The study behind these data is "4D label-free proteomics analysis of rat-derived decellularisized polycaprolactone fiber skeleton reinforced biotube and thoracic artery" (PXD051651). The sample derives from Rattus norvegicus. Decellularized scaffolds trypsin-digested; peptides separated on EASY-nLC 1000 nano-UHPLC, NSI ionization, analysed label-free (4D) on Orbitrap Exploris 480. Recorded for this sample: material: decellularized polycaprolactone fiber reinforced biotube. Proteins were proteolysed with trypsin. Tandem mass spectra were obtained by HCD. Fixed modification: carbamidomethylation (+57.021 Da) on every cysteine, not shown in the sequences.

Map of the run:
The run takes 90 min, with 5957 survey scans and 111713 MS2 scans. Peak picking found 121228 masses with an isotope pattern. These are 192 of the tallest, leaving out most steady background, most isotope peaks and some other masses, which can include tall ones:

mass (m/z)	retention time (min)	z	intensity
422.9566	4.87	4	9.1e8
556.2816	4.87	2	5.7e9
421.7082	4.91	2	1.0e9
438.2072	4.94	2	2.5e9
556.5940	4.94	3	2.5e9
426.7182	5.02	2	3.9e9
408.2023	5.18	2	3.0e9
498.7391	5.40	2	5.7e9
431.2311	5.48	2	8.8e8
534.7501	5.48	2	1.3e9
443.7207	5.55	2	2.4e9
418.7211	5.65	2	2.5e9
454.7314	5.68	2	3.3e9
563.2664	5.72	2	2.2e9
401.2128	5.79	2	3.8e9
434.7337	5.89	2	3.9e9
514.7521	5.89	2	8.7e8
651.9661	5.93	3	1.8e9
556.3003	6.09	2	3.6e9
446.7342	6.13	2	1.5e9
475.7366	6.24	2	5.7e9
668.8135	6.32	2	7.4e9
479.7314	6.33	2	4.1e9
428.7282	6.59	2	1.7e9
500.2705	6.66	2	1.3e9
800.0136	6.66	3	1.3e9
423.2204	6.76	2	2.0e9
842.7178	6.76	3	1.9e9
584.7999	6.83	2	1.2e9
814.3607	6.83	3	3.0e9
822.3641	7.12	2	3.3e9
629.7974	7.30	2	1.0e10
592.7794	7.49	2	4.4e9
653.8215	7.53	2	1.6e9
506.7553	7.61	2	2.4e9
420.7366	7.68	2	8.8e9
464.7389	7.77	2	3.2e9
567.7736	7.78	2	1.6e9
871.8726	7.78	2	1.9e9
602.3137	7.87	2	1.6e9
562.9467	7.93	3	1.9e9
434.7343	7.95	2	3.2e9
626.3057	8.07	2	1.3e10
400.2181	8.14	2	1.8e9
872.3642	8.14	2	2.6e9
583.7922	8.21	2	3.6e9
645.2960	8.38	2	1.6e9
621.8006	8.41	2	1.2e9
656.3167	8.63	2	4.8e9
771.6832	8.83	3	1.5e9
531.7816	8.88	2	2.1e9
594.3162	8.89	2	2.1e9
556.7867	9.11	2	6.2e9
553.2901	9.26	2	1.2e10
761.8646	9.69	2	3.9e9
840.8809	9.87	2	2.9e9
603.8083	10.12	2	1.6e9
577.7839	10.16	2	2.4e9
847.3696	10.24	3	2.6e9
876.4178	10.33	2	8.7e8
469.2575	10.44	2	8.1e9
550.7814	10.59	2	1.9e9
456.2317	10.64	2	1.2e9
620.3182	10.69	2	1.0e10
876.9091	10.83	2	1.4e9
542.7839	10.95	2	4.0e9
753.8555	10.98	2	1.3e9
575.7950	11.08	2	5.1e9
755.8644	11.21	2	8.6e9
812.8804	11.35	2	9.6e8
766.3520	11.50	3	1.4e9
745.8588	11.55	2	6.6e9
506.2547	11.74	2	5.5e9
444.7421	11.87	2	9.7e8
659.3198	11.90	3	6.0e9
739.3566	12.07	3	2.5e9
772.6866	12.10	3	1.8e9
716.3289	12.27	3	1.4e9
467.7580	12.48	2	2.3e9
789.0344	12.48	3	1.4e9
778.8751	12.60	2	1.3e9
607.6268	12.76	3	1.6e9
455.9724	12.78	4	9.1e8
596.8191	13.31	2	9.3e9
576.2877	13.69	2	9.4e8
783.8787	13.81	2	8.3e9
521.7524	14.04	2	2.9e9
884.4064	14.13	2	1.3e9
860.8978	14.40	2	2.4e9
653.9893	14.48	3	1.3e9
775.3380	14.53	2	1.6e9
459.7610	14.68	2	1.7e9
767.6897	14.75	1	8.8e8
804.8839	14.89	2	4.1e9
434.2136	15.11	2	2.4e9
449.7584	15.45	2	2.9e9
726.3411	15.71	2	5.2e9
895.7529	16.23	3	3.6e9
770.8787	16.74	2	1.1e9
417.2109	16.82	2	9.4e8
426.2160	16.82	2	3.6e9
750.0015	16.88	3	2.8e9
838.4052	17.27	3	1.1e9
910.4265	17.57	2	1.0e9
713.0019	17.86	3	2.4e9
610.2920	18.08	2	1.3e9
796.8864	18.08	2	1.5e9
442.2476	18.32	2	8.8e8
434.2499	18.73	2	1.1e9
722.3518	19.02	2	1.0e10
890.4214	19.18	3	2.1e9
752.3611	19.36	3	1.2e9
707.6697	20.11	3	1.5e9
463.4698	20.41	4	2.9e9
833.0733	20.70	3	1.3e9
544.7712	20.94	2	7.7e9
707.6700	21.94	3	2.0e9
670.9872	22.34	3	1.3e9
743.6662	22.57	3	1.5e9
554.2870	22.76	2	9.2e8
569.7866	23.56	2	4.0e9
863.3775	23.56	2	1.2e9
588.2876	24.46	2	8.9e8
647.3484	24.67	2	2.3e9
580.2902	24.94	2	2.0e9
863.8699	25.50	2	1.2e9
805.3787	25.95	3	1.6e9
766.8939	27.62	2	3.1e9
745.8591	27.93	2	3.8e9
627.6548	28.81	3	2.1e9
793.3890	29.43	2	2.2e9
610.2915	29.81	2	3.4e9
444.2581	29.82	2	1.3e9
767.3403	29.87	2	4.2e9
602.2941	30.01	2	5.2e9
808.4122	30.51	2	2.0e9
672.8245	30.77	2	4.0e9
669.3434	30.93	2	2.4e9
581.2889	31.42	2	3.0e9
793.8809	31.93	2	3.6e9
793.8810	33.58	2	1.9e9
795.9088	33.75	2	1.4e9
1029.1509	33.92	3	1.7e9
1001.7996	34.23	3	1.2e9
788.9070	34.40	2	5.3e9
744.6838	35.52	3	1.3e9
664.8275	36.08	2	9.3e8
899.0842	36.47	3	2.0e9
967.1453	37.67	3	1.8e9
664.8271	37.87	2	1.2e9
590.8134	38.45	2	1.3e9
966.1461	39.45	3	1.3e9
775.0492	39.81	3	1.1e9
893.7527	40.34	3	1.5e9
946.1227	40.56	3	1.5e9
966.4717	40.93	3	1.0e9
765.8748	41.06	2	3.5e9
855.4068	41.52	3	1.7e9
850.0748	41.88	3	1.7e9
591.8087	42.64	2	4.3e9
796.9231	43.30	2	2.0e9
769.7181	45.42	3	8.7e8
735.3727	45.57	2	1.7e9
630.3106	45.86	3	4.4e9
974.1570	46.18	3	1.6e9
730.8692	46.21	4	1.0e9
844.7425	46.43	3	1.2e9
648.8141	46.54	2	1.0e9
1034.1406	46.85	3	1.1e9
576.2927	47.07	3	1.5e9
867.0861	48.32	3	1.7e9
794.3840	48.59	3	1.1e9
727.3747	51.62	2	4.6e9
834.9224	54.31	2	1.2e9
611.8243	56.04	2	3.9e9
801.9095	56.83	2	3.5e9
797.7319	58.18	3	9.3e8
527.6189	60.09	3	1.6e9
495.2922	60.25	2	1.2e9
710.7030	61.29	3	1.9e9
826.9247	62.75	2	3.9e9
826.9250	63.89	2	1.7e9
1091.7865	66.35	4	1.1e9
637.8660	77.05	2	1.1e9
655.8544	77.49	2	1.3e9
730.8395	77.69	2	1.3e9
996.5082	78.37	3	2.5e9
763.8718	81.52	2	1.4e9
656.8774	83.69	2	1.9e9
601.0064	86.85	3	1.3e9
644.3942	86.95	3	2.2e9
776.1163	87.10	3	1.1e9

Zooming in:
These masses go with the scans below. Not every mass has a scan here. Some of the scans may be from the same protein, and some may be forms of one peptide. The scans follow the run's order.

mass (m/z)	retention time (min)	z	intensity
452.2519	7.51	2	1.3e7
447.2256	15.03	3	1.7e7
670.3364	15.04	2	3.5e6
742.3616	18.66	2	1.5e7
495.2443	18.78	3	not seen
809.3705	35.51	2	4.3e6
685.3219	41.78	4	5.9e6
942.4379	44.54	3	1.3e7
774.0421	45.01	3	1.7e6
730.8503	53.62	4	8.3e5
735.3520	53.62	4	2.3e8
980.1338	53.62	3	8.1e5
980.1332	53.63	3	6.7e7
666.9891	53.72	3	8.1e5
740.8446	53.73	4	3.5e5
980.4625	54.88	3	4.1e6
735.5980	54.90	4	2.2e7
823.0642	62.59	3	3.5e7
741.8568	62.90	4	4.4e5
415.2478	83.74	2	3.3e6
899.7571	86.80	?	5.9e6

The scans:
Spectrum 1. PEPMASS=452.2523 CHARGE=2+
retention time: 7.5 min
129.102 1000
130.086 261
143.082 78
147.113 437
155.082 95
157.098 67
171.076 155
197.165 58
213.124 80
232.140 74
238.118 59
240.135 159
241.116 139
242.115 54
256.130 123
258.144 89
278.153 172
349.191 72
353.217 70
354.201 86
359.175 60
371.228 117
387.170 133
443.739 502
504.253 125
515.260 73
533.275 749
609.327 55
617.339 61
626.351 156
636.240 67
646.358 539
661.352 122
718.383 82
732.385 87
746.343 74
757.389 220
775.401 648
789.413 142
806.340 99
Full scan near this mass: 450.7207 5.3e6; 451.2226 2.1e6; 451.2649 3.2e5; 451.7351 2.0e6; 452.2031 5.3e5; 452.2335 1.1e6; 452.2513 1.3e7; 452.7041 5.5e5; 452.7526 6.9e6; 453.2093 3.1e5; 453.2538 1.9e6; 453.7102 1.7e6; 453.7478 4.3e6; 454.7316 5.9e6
Putative peptide: KELPSAMK
Certainty: 0.99
Close rivals: none
What each peak is:
| m/z | ion |
|---|---|
| 147.11 | y1 |
| 278.15 | y2 |
| 349.19 | y3 |
| 533.28 | y5 |
| 646.36 | y6 |
| 775.40 | y7 |
| 258.14 | b2 |
| 371.23 | b3 |
| 626.35 | b6 |
| 757.39 | b7 |
| 129.10 | y1-H2O |
| 130.09 | y1-NH3 |
| 515.26 | y5-H2O |
| 240.14 | b2-H2O |
| 241.12 | b2-NH3 |
| 353.22 | b3-H2O |
| 354.20 | b3-NH3 |
| 609.33 | b6-NH3 |
| 443.74 | precursor-NH3++ |
| 238.12 | internal-PSA-H2O |
| 256.13 | internal-PSA |
| 387.17 | internal-PSAM |

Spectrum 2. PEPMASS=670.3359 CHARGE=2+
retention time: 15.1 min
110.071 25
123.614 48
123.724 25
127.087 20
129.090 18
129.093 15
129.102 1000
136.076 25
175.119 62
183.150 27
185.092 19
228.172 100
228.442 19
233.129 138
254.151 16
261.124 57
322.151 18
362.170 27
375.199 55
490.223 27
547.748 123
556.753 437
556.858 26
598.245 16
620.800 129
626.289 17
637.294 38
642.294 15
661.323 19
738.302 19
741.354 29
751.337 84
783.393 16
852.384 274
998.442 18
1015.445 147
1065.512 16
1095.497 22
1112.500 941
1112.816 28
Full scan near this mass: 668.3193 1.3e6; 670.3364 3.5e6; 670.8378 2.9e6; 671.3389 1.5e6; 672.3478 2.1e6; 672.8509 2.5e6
Putative peptide: VKPYTNFDAER
Certainty: 0.99
Close rivals: none
What each peak is:
| m/z | ion |
|---|---|
| 175.12 | y1 |
| 375.20 | y3 |
| 490.22 | y4 |
| 637.29 | y5 |
| 751.34 | y6 |
| 852.38 | y7 |
| 1015.45 | y8 |
| 1112.50 | y9 |
| 556.75 | y9++ |
| 620.80 | y10++ |
| 228.17 | b2 |
| 547.75 | y9-H2O++ |
| 233.13 | internal-PY-CO |
| 261.12 | internal-PY |
| 362.17 | internal-PYT |
| 136.08 | immonium Y |

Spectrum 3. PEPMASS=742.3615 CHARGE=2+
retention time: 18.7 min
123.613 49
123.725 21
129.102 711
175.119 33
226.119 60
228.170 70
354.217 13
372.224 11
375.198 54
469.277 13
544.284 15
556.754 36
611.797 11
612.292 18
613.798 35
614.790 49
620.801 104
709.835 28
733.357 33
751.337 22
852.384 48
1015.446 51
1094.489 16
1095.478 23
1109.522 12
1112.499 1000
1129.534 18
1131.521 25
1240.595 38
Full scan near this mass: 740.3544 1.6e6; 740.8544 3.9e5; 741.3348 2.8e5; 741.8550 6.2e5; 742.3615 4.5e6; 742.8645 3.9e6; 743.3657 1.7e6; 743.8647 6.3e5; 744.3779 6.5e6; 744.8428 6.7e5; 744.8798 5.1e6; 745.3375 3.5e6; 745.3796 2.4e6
Relative to scan 2, this peptide measures about 144.05 Da heavier. The peaks in common include that scan's y1, y3, y6, y7, y8, y9, y9++ and y10++. Moved by the same mass: scan 2's b2 to 372.22 (b4 here).
Putative peptide: GSVKPYTNFDAER
Certainty: 0.99
Close rivals: none
What each peak is:
| m/z | ion |
|---|---|
| 175.12 | y1 |
| 375.20 | y3 |
| 751.34 | y6 |
| 852.38 | y7 |
| 1015.45 | y8 |
| 1112.50 | y9 |
| 556.75 | y9++ |
| 1240.60 | y10 |
| 620.80 | y10++ |
| 372.22 | b4 |
| 469.28 | b5 |
| 1109.52 | b10 |
| 1094.49 | y9-H2O |
| 1095.48 | y9-NH3 |
| 611.80 | y10-H2O++ |
| 612.29 | y10-NH3++ |
| 226.12 | b3-H2O |
| 354.22 | b4-H2O |
| 733.36 | precursor-H2O++ |
| 228.17 | internal-VK |

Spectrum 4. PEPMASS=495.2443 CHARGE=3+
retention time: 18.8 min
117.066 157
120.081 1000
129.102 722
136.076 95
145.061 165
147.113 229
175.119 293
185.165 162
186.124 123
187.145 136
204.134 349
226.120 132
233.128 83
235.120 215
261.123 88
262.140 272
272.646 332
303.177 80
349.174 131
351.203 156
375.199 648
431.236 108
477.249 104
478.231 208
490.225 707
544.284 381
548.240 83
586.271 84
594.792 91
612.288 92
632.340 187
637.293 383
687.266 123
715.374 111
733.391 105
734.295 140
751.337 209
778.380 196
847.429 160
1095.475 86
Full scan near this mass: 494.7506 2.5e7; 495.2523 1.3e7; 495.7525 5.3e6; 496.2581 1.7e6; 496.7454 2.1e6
Same neutral mass as scan 3, in a different charge state and at about the same time. Shared peaks include scan 3's y1, y3 and y6.
Putative peptide: GSVKPYTNFDAER
Certainty: 0.99
Close rivals: none
What each peak is:
| m/z | ion |
|---|---|
| 175.12 | y1 |
| 375.20 | y3 |
| 490.23 | y4 |
| 637.29 | y5 |
| 751.34 | y6 |
| 145.06 | b2 |
| 632.34 | b6 |
| 733.39 | b7 |
| 847.43 | b8 |
| 1095.48 | y9-NH3 |
| 548.24 | y9-NH3++ |
| 612.29 | y10-NH3++ |
| 226.12 | b3-H2O |
| 715.37 | b7-H2O |
| 117.07 | a2 |
| 233.13 | internal-PY-CO |
| 261.12 | internal-PY |
| 120.08 | immonium F |
| 136.08 | immonium Y |

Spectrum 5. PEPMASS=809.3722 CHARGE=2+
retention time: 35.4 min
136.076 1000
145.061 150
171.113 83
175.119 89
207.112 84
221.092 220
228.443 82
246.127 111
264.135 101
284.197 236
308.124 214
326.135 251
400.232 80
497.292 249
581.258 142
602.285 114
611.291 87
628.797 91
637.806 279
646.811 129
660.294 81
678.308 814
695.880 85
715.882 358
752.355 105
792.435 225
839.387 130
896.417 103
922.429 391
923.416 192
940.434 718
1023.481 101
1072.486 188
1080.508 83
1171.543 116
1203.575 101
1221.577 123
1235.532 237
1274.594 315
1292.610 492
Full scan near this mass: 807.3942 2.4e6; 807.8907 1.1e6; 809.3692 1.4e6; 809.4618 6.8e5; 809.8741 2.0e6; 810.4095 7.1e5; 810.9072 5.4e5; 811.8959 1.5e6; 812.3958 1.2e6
Putative peptide: LSLEGDHSTPPSAYGS
Certainty: 0.90
Close rivals: none
What each peak is:
| m/z | ion |
|---|---|
| 326.14 | y3 |
| 581.26 | y6 |
| 678.31 | y7 |
| 752.36 | b7 |
| 839.39 | b8 |
| 940.43 | b9 |
| 1221.58 | b12 |
| 611.29 | b12++ |
| 1292.61 | b13 |
| 646.81 | b13++ |
| 145.06 | y2-H2O |
| 308.12 | y3-H2O |
| 660.29 | y7-H2O |
| 922.43 | b9-H2O |
| 1203.58 | b12-H2O |
| 602.29 | b12-H2O++ |
| 1274.59 | b13-H2O |
| 637.81 | b13-H2O++ |
| 221.09 | internal-YG |
| 136.08 | immonium Y |

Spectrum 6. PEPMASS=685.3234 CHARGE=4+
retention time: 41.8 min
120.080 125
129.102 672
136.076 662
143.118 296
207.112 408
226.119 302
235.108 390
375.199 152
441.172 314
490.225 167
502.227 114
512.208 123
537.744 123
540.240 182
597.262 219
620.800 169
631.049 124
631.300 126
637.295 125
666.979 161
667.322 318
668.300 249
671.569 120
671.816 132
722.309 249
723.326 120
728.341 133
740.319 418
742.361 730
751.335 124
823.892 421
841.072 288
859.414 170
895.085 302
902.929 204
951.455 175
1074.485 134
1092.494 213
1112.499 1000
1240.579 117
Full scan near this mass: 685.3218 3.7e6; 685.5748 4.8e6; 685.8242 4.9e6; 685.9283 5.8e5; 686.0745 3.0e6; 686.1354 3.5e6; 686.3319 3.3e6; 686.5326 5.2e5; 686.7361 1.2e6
Compared with scan 4, this peptide measures about 1254.55 Da heavier. Recurring here: scan 4's y3, y4, y5 and y6.
Putative peptide: LEGDHSTPPSAYGSVKPYTNFDAER
Certainty: 0.99
Close rivals: none
What each peak is:
| m/z | ion |
|---|---|
| 375.20 | y3 |
| 490.23 | y4 |
| 637.30 | y5 |
| 751.34 | y6 |
| 1112.50 | y9 |
| 620.80 | y10++ |
| 742.36 | y13++ |
| 823.89 | y14++ |
| 859.41 | y15++ |
| 902.93 | y16++ |
| 951.46 | y17++ |
| 740.32 | b7 |
| 1092.49 | b11 |
| 722.31 | b7-H2O |
| 502.23 | b10-H2O++ |
| 1074.49 | b11-H2O |
| 537.74 | b11-H2O++ |
| 207.11 | internal-AY-CO |
| 235.11 | internal-AY |
| 441.17 | internal-DHST |
| 120.08 | immonium F |
| 136.08 | immonium Y |

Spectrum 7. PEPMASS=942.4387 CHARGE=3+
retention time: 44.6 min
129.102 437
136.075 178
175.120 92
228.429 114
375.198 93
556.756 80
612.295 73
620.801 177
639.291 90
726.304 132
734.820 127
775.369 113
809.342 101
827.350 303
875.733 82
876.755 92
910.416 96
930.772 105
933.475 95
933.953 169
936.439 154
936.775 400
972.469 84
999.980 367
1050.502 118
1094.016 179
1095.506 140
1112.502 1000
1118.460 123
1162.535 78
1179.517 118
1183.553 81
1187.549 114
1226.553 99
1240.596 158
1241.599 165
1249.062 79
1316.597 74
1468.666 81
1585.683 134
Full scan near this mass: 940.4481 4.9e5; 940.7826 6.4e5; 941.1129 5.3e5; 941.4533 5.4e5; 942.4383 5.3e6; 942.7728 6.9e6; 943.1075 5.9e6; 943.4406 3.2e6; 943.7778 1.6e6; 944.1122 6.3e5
Against scan 6, the neutral mass is about 87.03 Da heavier. Recurring here: that scan's y3, y9 and y10++. Moved by the same mass: scan 6's b7 to 827.35 (b8 here), b11 to 1179.52 (b12 here).
Putative peptide: SLEGDHSTPPSAYGSVKPYTNFDAER
Certainty: 0.90
Close rivals: none
What each peak is:
| m/z | ion |
|---|---|
| 175.12 | y1 |
| 375.20 | y3 |
| 1112.50 | y9 |
| 556.76 | y9++ |
| 1240.60 | y10 |
| 620.80 | y10++ |
| 999.98 | y18++ |
| 1050.50 | y19++ |
| 1094.02 | y20++ |
| 1162.54 | y21++ |
| 875.73 | y24+++ |
| 726.30 | b7 |
| 827.35 | b8 |
| 1179.52 | b12 |
| 612.30 | y10-NH3++ |
| 809.34 | b8-H2O |
| 734.82 | b15-H2O++ |
| 936.44 | precursor-H2O+++ |
| 936.78 | precursor-NH3+++ |
| 136.08 | immonium Y |
| 1241.60 | y10 isotope |

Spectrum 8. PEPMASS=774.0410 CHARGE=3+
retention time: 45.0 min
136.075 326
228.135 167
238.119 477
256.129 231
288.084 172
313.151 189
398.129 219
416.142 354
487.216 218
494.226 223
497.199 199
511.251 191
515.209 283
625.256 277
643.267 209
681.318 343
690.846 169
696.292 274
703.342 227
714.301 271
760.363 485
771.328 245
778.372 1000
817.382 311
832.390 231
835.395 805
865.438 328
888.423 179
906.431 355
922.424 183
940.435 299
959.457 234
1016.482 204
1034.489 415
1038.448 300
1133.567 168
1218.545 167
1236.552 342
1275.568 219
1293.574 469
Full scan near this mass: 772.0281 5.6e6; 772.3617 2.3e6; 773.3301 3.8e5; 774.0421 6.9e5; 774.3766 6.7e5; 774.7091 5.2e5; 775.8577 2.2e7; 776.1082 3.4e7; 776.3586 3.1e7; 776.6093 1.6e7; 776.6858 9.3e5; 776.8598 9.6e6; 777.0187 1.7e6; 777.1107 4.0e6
Putative peptide: LSLEGDHSTPPSAYGSVKPYTN
Certainty: 0.60
Close rivals: something unlisted 0.40
What each peak is:
| m/z | ion |
|---|---|
| 494.23 | y4 |
| 865.44 | y8 |
| 690.85 | y13++ |
| 940.44 | b9 |
| 922.42 | b9-H2O |
| 136.08 | immonium Y |

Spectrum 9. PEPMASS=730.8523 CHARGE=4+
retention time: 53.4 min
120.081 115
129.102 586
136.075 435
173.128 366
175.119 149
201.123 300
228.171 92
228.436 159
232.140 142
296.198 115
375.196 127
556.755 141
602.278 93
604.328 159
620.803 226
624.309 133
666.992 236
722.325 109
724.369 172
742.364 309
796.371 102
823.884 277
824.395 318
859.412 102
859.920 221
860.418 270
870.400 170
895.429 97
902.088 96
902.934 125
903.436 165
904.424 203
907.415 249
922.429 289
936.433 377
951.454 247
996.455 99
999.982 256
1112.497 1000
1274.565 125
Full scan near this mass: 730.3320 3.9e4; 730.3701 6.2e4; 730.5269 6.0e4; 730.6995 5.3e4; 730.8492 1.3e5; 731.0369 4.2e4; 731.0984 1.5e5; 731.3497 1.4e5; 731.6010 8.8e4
Putative peptide: LSLEGDHST(-18.01)PPSAYGSVKPYTNFDAER
Certainty: 0.15
Close rivals: LSLEGDHS(-18.01)TPPSAYGSVKPYTNFDAER 0.10; LSLEGD(-18.01)HSTPPSAYGSVKPYTNFDAER 0.05; LSLE(-18.01)GDHSTPPSAYGSVKPYTNFDAER 0.05; something unlisted 0.65
The site of the modification is ambiguous.
What each peak is for the first candidate:
| m/z | ion |
|---|---|
| 175.12 | y1 |
| 375.20 | y3 |
| 1112.50 | y9 |
| 556.76 | y9++ |
| 620.80 | y10++ |
| 742.36 | y13++ |
| 823.88 | y14++ |
| 859.41 | y15++ |
| 902.93 | y16++ |
| 951.45 | y17++ |
| 999.98 | y18++ |
| 666.99 | y18+++ |
| 907.42 | y25+++ |
| 936.43 | y26+++ |
| 201.12 | b2 |
| 922.43 | b9 |
| 602.28 | b12++ |
| 296.20 | b3-H2O |
| 904.42 | b9-H2O |
| 173.13 | a2 |
| 228.17 | internal-VK |
| 120.08 | immonium F |
| 136.08 | immonium Y |
| 903.44 | y16++ isotope |

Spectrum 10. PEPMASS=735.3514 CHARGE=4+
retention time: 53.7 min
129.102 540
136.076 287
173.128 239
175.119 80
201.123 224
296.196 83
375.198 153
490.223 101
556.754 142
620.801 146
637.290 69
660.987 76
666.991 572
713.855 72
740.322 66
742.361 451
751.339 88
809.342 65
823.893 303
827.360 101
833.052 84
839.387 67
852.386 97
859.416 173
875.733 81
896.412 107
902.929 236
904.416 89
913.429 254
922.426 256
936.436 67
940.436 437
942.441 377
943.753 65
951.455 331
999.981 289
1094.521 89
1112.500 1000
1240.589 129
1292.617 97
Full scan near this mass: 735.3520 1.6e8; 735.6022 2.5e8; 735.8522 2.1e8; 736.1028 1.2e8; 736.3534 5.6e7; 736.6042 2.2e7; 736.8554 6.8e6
Against scan 7, the neutral mass is about 113.08 Da heavier. The peaks in common include scan 7's y1, y3, y9, y9++, y10, y10++, y18++ and y24+++. Shifted by that mass: scan 7's b7 to 839.39 (b8 here), b8 to 940.44 (b9 here), b12 to 1292.62 (b13 here).
Putative peptide: LSLEGDHSTPPSAYGSVKPYTNFDAER
Certainty: 0.99
Close rivals: none
What each peak is:
| m/z | ion |
|---|---|
| 175.12 | y1 |
| 375.20 | y3 |
| 490.22 | y4 |
| 637.29 | y5 |
| 751.34 | y6 |
| 852.39 | y7 |
| 1112.50 | y9 |
| 556.75 | y9++ |
| 1240.59 | y10 |
| 620.80 | y10++ |
| 713.86 | y12++ |
| 742.36 | y13++ |
| 823.89 | y14++ |
| 859.42 | y15++ |
| 902.93 | y16++ |
| 951.46 | y17++ |
| 999.98 | y18++ |
| 666.99 | y18+++ |
| 875.73 | y24+++ |
| 913.43 | y25+++ |
| 942.44 | y26+++ |
| 201.12 | b2 |
| 839.39 | b8 |
| 940.44 | b9 |
| 1292.62 | b13 |
| 1094.52 | b21++ |
| 296.20 | b3-H2O |
| 922.43 | b9-H2O |
| 173.13 | a2 |
| 136.08 | immonium Y |

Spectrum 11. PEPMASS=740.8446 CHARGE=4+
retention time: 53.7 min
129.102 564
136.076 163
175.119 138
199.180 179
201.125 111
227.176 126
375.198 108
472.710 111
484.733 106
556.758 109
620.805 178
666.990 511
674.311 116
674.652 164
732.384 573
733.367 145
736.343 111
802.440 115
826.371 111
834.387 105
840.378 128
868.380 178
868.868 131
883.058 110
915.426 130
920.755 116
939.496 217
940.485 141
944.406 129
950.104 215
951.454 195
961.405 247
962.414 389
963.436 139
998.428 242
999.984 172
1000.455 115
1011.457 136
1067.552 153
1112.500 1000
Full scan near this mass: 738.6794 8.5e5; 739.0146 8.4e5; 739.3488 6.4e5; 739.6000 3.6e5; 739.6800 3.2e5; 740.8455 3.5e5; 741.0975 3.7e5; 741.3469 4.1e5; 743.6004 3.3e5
Putative peptide: LSLEGDHSTPPSAYGSVKPYTNFDAER plus a sodium ion in place of a proton (+21.982 Da), site not determined
Certainty: 0.40
Close rivals: something unlisted 0.60
What each peak is:
| m/z | ion |
|---|---|
| 175.12 | y1 |
| 375.20 | y3 |
| 1112.50 | y9 |
| 556.76 | y9++ |
| 620.81 | y10++ |
| 951.45 | y17++ |
| 999.98 | y18++ |
| 666.99 | y18+++ |
| 883.06 | y24+++ |
| 920.76 | y25+++ |
| 201.13 | b2 |
| 962.41 | b9 |
| 998.43 | y8-NH3 |
| 944.41 | b9-H2O |
| 472.71 | b9-H2O++ |
| 736.34 | precursor-H2O++++ |
| 136.08 | immonium Y |

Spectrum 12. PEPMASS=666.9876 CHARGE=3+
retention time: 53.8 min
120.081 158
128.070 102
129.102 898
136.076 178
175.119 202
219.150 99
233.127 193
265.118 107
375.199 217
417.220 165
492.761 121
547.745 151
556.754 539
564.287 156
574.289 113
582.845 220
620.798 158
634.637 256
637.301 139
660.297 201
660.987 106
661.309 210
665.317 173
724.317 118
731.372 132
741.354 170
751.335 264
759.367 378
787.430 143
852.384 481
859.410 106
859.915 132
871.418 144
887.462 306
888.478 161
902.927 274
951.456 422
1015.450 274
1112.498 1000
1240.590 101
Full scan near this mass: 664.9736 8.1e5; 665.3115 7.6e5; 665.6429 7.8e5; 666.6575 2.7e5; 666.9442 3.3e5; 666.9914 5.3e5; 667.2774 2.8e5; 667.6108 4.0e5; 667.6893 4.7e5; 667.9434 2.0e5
Against scan 4, the neutral mass is about 515.23 Da heavier. The peaks in common include that scan's y1, y3 and y6. Shifted by that mass: that scan's b2 to 660.30 (b7 here).
Putative peptide: PPSAYGSVKPYTNFDAER
Certainty: 0.99
Close rivals: none
What each peak is:
| m/z | ion |
|---|---|
| 175.12 | y1 |
| 375.20 | y3 |
| 751.34 | y6 |
| 852.38 | y7 |
| 1015.45 | y8 |
| 1112.50 | y9 |
| 556.75 | y9++ |
| 1240.59 | y10 |
| 620.80 | y10++ |
| 859.41 | y15++ |
| 902.93 | y16++ |
| 951.46 | y17++ |
| 634.64 | y17+++ |
| 660.30 | b7 |
| 759.37 | b8 |
| 887.46 | b9 |
| 492.76 | b10++ |
| 574.29 | b11++ |
| 547.75 | y9-H2O++ |
| 741.35 | b8-H2O |
| 731.37 | a8 |
| 660.99 | precursor-H2O+++ |
| 661.31 | precursor-NH3+++ |
| 265.12 | internal-YT |
| 120.08 | immonium F |
| 136.08 | immonium Y |
| 859.92 | y15++ isotope |

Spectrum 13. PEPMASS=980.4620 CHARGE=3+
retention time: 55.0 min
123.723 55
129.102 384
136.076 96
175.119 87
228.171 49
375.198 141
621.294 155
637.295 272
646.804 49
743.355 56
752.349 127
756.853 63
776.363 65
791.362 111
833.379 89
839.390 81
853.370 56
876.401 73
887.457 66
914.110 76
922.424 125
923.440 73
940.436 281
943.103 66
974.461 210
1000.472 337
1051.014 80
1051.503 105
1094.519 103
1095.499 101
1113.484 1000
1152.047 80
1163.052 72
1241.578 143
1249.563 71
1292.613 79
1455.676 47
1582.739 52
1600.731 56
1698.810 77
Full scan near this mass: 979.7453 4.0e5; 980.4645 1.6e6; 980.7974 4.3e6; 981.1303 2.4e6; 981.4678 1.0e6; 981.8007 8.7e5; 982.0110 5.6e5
Against scan 10, the neutral mass is about 0.99 Da heavier. Recurring here: scan 10's b8, b9, b13, y1, y3 and y5. Moved by the same mass, divided by the ion's charge: that scan's y7 to 853.37, y9 to 1113.48, y10 to 1241.58, y10++ to 621.29, y18++ to 1000.47.
Putative peptide: LSLEGDHSTPPSAYGSVKPYTN(+0.98)FDAER
Certainty: 0.98
Close rivals: none
What each peak is:
| m/z | ion |
|---|---|
| 175.12 | y1 |
| 375.20 | y3 |
| 637.30 | y5 |
| 853.37 | y7 |
| 1113.48 | y9 |
| 1241.58 | y10 |
| 621.29 | y10++ |
| 1000.47 | y18++ |
| 1163.05 | y21++ |
| 839.39 | b8 |
| 940.44 | b9 |
| 1292.61 | b13 |
| 646.80 | b13++ |
| 1455.68 | b14 |
| 756.85 | b15++ |
| 1698.81 | b17 |
| 1152.05 | b22++ |
| 922.42 | b9-H2O |
| 791.36 | b16-H2O++ |
| 974.46 | precursor-H2O+++ |
| 228.17 | internal-VK |
| 136.08 | immonium Y |

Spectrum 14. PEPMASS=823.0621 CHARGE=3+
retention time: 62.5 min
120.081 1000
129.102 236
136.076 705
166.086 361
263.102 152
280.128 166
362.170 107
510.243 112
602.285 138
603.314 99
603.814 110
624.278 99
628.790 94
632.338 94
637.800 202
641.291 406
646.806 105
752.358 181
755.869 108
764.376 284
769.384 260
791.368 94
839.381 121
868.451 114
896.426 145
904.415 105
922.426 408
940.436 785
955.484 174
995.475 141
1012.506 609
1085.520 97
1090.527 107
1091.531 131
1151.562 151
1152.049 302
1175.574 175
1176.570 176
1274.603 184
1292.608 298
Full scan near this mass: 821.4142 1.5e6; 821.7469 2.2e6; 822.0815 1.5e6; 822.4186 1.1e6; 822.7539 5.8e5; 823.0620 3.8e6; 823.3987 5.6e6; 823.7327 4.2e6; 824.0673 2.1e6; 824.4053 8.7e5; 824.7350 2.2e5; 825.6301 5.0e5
Against scan 10, this peptide measures about 471.21 Da lighter. Shared peaks include that scan's b8, b9 and b13. Moved by the same mass, divided by the ion's charge: that scan's y6 to 280.13 (y2 here), y9 to 641.29 (y5 here), y10 to 769.38 (y6 here), y18++ to 764.38 (y14++ here).
Putative peptide: LSLEGDHSTPPSAYGSVKPYTNF
Certainty: 0.99
Close rivals: none
What each peak is:
| m/z | ion |
|---|---|
| 166.09 | y1 |
| 280.13 | y2 |
| 641.29 | y5 |
| 769.38 | y6 |
| 868.45 | y7 |
| 955.48 | y8 |
| 1012.51 | y9 |
| 1175.57 | y10 |
| 764.38 | y14++ |
| 752.36 | b7 |
| 839.38 | b8 |
| 940.44 | b9 |
| 1292.61 | b13 |
| 646.81 | b13++ |
| 1151.56 | b22++ |
| 263.10 | y2-NH3 |
| 995.48 | y9-NH3 |
| 755.87 | y14-NH3++ |
| 922.43 | b9-H2O |
| 510.24 | b10-H2O++ |
| 602.29 | b12-H2O++ |
| 1274.60 | b13-H2O |
| 637.80 | b13-H2O++ |
| 791.37 | b16-H2O++ |
| 1085.52 | b21-H2O++ |
| 362.17 | internal-PYT |
| 120.08 | immonium F |
| 136.08 | immonium Y |
| 1176.57 | y10 isotope |

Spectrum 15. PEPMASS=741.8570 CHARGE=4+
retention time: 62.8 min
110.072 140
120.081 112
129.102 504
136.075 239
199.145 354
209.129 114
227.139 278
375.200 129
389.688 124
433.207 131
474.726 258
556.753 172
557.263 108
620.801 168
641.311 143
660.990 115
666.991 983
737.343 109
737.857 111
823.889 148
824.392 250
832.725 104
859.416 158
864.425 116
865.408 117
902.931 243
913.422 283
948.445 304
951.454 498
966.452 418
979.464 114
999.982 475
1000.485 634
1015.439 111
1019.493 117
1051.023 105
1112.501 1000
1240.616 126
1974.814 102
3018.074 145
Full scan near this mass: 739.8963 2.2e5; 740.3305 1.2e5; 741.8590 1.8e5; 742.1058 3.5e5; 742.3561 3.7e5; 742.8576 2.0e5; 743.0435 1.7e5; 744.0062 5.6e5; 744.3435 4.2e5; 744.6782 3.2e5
Against scan 10, the neutral mass is about 26.02 Da heavier. The peaks in common include that scan's y10++, y14++, y15++, y16++, y17++, y18++, y18+++ and y25+++. Moved by the same mass: that scan's b2 to 227.14, b8 to 865.41, b9 to 966.45.
Putative peptide: (+26.02)-LSLEGDHSTPPSAYGSVKPYTNFDAER
Certainty: 0.85
Close rivals: something unlisted 0.15
What each peak is:
| m/z | ion |
|---|---|
| 375.20 | y3 |
| 1015.44 | y8 |
| 1112.50 | y9 |
| 556.75 | y9++ |
| 620.80 | y10++ |
| 823.89 | y14++ |
| 859.42 | y15++ |
| 902.93 | y16++ |
| 951.45 | y17++ |
| 999.98 | y18++ |
| 666.99 | y18+++ |
| 832.73 | y23+++ |
| 913.42 | y25+++ |
| 227.14 | b2 |
| 641.31 | b6 |
| 389.69 | b7++ |
| 865.41 | b8 |
| 433.21 | b8++ |
| 966.45 | b9 |
| 209.13 | b2-H2O |
| 948.45 | b9-H2O |
| 474.73 | b9-H2O++ |
| 199.15 | a2 |
| 737.34 | precursor-H2O++++ |
| 110.07 | immonium H |
| 120.08 | immonium F |
| 136.08 | immonium Y |
| 824.39 | y14++ isotope |
| 1000.49 | y18++ isotope |

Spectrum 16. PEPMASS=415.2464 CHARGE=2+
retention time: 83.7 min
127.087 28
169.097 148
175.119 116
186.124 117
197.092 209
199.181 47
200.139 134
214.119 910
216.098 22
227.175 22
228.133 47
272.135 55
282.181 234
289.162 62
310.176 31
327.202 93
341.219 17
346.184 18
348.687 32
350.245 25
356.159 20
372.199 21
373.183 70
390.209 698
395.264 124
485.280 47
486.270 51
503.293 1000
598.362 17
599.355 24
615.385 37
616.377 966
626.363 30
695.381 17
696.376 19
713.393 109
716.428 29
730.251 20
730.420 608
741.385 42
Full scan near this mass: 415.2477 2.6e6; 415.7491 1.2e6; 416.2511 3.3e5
Putative peptide: VNILTNR
Certainty: 0.99
Close rivals: none
What each peak is:
| m/z | ion |
|---|---|
| 175.12 | y1 |
| 289.16 | y2 |
| 390.21 | y3 |
| 503.29 | y4 |
| 616.38 | y5 |
| 730.42 | y6 |
| 214.12 | b2 |
| 327.20 | b3 |
| 272.14 | y2-NH3 |
| 372.20 | y3-H2O |
| 373.18 | y3-NH3 |
| 485.28 | y4-H2O |
| 486.27 | y4-NH3 |
| 598.36 | y5-H2O |
| 599.36 | y5-NH3 |
| 713.39 | y6-NH3 |
| 197.09 | b2-NH3 |
| 310.18 | b3-NH3 |
| 186.12 | a2 |
| 199.18 | internal-IL-CO |
| 200.14 | internal-NI-CO |
| 216.10 | internal-TN |
| 227.18 | internal-IL |
| 228.13 | internal-NI |
| 341.22 | internal-NIL |

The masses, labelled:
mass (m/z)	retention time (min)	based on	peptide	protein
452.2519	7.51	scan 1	KELPSAMK	Anxa2
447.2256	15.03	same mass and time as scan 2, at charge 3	VKPYTNFDAER	Anxa2
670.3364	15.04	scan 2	VKPYTNFDAER	Anxa2
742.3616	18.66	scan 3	GSVKPYTNFDAER	Anxa2
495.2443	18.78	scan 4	GSVKPYTNFDAER	Anxa2
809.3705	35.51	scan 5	LSLEGDHSTPPSAYGS	Anxa2
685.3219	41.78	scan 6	LEGDHSTPPSAYGSVKPYTNFDAER	Anxa2
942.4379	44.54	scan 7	SLEGDHSTPPSAYGSVKPYTNFDAER	Anxa2
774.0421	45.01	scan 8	LSLEGDHSTPPSAYGSVKPYTN (uncertain)	Anxa2, if the peptide is right
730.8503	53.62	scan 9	LSLEGDHST(-18.01)PPSAYGSVKPYTNFDAER (only a guess)	Anxa2, if the peptide is right
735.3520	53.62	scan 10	LSLEGDHSTPPSAYGSVKPYTNFDAER	Anxa2
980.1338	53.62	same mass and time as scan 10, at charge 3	LSLEGDHSTPPSAYGSVKPYTNFDAER	Anxa2
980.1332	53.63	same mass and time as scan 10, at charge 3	LSLEGDHSTPPSAYGSVKPYTNFDAER	Anxa2
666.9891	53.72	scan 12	PPSAYGSVKPYTNFDAER	Anxa2
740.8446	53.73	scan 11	LSLEGDHSTPPSAYGSVKPYTNFDAER with a sodium ion in place of a proton (+21.982 Da); the site is not settled (only a guess)	Anxa2, if the peptide is right
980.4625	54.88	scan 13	LSLEGDHSTPPSAYGSVKPYTN(+0.98)FDAER	Anxa2
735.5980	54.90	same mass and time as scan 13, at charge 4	LSLEGDHSTPPSAYGSVKPYTN(+0.98)FDAER	Anxa2
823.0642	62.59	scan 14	LSLEGDHSTPPSAYGSVKPYTNF	Anxa2
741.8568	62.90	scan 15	(+26.02)-LSLEGDHSTPPSAYGSVKPYTNFDAER	Anxa2
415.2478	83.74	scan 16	VNILTNR	Anxa2
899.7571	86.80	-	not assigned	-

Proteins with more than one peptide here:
- Scans 1, 2, 3, 4, 5, 6, 7, 10, 12, 13, 14, 15 and 16: 10 peptides of Annexin A2 (Anxa2, Q07936). These scans cover residues 11-37, 57-63 and 81-88 of its 339 residues. Scans 8, 9 and 11 may belong here too.